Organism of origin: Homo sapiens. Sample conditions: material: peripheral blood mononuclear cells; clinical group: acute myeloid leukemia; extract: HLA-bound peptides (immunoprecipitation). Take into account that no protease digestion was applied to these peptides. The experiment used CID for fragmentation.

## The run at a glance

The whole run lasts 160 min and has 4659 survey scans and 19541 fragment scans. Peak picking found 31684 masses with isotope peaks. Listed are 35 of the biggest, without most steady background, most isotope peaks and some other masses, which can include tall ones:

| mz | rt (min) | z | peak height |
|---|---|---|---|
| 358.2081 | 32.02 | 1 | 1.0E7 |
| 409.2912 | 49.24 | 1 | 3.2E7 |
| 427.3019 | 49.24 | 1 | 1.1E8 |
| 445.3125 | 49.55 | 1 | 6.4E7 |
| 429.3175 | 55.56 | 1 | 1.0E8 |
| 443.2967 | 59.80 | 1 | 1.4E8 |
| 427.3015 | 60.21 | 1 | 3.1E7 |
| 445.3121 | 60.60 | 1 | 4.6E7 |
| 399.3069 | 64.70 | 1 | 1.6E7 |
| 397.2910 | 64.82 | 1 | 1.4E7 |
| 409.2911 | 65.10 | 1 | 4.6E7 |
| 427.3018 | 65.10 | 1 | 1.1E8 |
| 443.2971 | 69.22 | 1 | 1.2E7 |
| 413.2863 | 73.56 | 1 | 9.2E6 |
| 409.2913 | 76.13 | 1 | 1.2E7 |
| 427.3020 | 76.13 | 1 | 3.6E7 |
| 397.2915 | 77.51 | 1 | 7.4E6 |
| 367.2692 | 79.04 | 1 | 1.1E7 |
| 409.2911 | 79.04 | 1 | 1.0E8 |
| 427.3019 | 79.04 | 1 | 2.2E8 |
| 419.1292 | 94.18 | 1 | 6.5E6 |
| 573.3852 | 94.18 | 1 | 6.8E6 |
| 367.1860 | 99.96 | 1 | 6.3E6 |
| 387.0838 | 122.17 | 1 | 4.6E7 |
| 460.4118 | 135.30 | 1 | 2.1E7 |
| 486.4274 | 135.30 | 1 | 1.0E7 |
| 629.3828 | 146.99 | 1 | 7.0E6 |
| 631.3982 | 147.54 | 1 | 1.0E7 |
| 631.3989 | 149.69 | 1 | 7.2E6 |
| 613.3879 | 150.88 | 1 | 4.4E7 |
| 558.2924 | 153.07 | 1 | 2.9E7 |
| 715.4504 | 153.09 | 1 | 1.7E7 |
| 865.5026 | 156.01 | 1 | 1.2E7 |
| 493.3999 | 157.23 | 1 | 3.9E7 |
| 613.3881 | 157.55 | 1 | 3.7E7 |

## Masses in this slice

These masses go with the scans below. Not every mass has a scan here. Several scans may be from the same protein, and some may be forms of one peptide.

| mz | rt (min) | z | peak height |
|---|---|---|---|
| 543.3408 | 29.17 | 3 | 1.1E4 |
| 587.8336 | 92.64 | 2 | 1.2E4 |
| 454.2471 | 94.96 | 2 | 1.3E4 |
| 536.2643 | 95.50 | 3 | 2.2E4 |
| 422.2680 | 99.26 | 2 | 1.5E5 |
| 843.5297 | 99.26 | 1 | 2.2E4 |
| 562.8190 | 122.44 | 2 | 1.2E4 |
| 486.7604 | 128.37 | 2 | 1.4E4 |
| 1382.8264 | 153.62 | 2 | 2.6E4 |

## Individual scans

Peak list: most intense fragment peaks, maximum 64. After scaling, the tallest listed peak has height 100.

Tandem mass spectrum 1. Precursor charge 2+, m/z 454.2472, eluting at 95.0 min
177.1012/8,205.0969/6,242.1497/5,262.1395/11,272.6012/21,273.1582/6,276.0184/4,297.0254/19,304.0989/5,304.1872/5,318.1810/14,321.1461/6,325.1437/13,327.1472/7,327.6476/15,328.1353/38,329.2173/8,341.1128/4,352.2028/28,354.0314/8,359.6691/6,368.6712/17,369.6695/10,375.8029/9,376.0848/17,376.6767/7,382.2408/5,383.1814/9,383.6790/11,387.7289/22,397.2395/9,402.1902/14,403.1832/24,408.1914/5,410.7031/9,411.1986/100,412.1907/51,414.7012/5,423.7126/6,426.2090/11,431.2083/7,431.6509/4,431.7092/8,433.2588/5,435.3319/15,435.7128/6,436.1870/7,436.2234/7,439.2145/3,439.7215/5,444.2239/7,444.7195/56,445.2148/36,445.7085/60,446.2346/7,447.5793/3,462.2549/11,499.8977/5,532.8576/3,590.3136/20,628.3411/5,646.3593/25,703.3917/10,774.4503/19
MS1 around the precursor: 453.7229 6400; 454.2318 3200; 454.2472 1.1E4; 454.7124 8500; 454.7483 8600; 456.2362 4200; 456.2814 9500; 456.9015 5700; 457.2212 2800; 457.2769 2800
Annotation:
y2+ +KD	262.1395
y4+ +SL	462.2549
y5+ +Q	590.3136
y6+ +I	703.3917
y6++	352.2028
b2+ +GF	205.0969
b3+ +I	318.1810
b4+ +Q	446.2346
b6+ +SL	646.3593
b7+ +K	774.4503
b7++	387.7289
b6-H2O+	628.3411
a2+	177.1012
int SLK	329.2173
Proposed peptides: {"GFIQSLKD": 0.90}

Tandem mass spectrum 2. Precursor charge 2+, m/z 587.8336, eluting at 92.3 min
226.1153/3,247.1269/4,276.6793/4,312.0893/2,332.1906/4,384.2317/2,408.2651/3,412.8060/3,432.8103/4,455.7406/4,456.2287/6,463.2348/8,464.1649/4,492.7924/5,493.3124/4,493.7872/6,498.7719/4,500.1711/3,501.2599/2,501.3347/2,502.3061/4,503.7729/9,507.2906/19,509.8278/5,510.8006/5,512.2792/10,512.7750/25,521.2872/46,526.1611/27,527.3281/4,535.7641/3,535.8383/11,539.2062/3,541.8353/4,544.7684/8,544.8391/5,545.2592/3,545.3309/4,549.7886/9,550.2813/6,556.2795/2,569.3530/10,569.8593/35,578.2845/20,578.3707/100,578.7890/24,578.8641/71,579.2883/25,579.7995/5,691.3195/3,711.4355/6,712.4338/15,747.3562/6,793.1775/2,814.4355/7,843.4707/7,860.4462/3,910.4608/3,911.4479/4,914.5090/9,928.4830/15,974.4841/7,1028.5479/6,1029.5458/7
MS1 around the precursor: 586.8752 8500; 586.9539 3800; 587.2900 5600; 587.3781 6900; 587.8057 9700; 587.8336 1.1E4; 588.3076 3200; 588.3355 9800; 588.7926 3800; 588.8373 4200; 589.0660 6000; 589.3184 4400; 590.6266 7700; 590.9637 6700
Annotation:
y3+ +ANK	332.1906
y4+ +M	463.2348
b6+	712.4338
b7+ +M	843.4707
b8+ +A	914.5090
b9+ +N	1028.5479
y9-NH3++	501.2599
b9+ isotope	1029.5458
Proposed peptides: {"RLLSLEMANK": 0.90}
Probable co-eluting peptide: SLNLRETNLD [z=2] - y2+ 247.1269, y6+ 747.3562, b7+ 814.4355, y7+ 860.4462, b8+ 928.4830, y8+ 974.4841

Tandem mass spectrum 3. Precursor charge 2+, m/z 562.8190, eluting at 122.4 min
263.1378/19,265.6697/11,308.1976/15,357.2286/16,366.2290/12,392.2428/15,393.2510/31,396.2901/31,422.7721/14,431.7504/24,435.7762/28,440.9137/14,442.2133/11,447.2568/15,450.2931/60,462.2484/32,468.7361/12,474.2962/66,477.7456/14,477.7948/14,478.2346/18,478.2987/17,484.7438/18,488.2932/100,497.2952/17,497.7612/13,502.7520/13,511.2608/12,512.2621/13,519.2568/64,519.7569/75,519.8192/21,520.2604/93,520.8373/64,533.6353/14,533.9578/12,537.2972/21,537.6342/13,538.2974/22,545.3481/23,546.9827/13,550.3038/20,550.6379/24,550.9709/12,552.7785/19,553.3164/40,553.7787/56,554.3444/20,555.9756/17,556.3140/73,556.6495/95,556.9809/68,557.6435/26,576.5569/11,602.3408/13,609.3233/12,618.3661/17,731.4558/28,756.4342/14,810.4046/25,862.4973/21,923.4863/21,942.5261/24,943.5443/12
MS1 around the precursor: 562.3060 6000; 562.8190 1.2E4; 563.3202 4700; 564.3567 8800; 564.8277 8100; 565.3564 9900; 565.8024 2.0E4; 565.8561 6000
Annotation:
y2+ +IM	263.1378
b5+	618.3661
b6+ +I	731.4558
b6++	366.2290
b7+ +M	862.4973
b7++	431.7504
b8++ +I	488.2932
y8-NH3++	497.7612
b6-H2O++	357.2286
Proposed peptides: {"LRYGKIMIM": 0.85}

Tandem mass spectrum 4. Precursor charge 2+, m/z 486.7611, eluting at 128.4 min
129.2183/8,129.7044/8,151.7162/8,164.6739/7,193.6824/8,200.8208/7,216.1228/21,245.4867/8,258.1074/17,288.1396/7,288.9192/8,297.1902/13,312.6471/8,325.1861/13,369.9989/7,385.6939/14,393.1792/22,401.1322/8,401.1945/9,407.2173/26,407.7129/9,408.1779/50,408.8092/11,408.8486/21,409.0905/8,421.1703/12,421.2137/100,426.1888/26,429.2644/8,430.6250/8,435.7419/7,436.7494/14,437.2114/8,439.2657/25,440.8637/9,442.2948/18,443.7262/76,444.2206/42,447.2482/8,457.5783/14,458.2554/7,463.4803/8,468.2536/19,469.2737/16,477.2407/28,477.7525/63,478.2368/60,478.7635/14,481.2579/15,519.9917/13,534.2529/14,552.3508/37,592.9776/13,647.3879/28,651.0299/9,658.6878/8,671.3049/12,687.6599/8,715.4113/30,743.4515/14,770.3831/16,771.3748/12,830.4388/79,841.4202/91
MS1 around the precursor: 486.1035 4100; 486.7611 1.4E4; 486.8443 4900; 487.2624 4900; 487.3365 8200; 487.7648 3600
Annotation:
y4+	439.2657
y5+ +L	552.3508
y6+ +Y	715.4113
y7+ +D	830.4388
b3+ +AAD	258.1074
b4+ +Y	421.1703
b5+ +L	534.2529
b6+ +H	671.3049
b7+ +V	770.3831
b7++	385.6939
b8+ +A	841.4202
b8++	421.2137
prec-H2O++	477.7525
Proposed peptides: {"AADYLHVAL": 0.99}

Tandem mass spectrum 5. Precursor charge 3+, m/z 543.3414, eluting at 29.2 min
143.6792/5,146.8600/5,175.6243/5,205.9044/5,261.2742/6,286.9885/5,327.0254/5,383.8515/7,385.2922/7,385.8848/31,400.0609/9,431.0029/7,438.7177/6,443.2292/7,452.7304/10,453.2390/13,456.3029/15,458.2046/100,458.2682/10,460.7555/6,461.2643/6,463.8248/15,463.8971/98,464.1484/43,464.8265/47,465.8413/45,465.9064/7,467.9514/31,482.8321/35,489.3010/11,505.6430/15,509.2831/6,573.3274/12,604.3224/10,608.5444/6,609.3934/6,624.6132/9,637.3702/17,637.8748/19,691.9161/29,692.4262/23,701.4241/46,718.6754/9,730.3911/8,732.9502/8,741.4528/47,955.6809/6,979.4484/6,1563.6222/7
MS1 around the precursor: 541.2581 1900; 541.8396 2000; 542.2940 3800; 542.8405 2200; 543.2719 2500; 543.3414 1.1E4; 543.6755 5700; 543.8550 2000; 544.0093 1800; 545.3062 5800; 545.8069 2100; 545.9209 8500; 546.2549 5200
Annotation:
y5+	489.3010
y6+ +D	604.3224
y10++	509.2831
y11++ +K	573.3274
y12++ +K	637.3702
y13++ +K	701.4241
y13+++	467.9514
y14+++ +L	505.6430
b8++	456.3029
b13++	691.9161
b14++ +V	741.4528
y13-H2O++	692.4262
b14-NH3++	732.9502
int KKK	385.2922
y12++ isotope	637.8748
Proposed peptides: {"LLKKKKGDLDTAAVK": 0.99}

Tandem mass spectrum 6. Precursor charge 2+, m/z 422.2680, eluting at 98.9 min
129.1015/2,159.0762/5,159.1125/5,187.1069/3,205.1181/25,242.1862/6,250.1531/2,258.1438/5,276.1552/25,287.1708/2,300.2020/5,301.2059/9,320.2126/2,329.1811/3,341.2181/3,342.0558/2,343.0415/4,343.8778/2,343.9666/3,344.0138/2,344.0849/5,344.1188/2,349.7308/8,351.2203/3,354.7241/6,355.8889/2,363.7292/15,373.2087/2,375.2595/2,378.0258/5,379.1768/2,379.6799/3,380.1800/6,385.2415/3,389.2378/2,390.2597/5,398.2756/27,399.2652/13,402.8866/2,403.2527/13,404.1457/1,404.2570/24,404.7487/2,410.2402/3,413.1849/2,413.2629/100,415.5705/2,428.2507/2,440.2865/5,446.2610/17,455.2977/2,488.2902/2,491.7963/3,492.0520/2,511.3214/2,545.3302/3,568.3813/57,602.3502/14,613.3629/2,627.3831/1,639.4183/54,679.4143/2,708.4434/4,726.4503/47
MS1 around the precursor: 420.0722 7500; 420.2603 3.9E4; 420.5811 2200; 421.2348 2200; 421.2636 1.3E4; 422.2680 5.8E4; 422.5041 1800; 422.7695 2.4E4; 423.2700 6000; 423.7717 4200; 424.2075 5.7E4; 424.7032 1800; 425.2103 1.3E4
Annotation:
y2+ +SV	205.1181
y3+ +A	276.1552
y4+ +I	389.2378
y5+ +G	446.2610
y6+ +V	545.3302
y7+ +G	602.3502
b2+ +KL	242.1862
b4+ +GV	398.2756
b5+ +G	455.2977
b6+ +I	568.3813
b7+ +A	639.4183
b7++	320.2126
b8+ +S	726.4503
b8++	363.7292
y2-H2O+	187.1069
y3-H2O+	258.1438
y5-H2O+	428.2507
b8-H2O+	708.4434
b8-H2O++	354.7241
prec-H2O++	413.2629
int AS	159.0762
int GIAS	329.1811
int VGIA	341.2181
Proposed peptides: {"KLGVGIASV": 0.99}

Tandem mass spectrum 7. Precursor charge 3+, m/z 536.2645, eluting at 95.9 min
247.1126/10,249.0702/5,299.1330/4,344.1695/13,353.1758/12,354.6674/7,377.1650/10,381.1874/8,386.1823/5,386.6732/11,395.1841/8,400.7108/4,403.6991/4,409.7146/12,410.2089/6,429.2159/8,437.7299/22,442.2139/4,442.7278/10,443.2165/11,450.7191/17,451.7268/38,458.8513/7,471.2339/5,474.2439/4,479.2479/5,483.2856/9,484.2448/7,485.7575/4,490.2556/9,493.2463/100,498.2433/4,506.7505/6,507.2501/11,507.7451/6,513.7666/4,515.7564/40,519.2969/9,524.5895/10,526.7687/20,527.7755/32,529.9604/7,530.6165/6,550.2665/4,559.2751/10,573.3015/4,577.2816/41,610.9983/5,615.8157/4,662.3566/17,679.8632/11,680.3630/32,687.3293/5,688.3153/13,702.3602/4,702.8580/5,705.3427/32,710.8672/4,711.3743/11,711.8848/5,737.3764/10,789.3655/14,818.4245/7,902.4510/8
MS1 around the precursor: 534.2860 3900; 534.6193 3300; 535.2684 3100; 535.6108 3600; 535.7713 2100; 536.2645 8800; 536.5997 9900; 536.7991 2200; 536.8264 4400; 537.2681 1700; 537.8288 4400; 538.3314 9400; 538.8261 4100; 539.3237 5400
Annotation:
y2+ +DD	249.0702
y3+ +K	377.1650
y4+ +L	490.2556
y5+ +S	577.2816
y6+ +Q	705.3427
y6++	353.1758
y7+ +I	818.4245
y7++	409.7146
y12++	710.8672
b4+	471.2339
b7+ +NGF	789.3655
b7++	395.1841
b8+ +I	902.4510
b8++	451.7268
b9++ +Q	515.7564
b10++ +S	559.2751
b11++ +L	615.8157
b12++ +K	679.8632
b13++ +D	737.3764
y6-H2O+	687.3293
y6-NH3+	688.3153
y6-H2O++	344.1695
y7-H2O++	400.7108
y8-H2O++	474.2439
y12-NH3++	702.3602
b7-H2O++	386.1823
b7-NH3++	386.6732
b8-H2O++	442.7278
b8-NH3++	443.2165
b9-H2O++	506.7505
b9-NH3++	507.2501
b10-H2O++	550.2665
y12-NH3++ isotope	702.8580
Proposed peptides: {"ADQRNGFIQSLKDD": 0.99}

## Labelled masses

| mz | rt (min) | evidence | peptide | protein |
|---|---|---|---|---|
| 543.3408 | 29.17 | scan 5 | LLKKKKGDLDTAAVK | TOP2B |
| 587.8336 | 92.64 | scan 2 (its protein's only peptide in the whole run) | RLLSLEMANK | MRPS15 (rests on one peptide) |
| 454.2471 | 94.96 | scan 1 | GFIQSLKD | spa of Staphylococcus aureus, a contaminant |
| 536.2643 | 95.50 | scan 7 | ADQRNGFIQSLKDD | spa of Staphylococcus aureus, a contaminant |
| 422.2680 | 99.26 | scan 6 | KLGVGIASV | spa of Staphylococcus aureus, a contaminant |
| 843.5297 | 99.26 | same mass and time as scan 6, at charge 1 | KLGVGIASV | spa of Staphylococcus aureus, a contaminant |
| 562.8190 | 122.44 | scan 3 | LRYGKIMIM | TOP2B (or a close relative) |
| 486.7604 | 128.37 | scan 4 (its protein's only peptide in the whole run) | AADYLHVAL | MPO (rests on one peptide) |
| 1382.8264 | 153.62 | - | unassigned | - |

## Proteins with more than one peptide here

- Scans 1, 6 and 7: 3 peptides of Immunoglobulin G-binding protein A (spa, P38507, Staphylococcus aureus), a common contaminant. These scans cover residues 11-19 and 58-71 of its 508 residues.
- Scans 3 and 5: 2 peptides of DNA topoisomerase 2-beta (TOP2B, Q02880). These scans cover residues 552-560 and 1257-1271 of its 1626 residues. 1 of the peptides could also come from a close relative.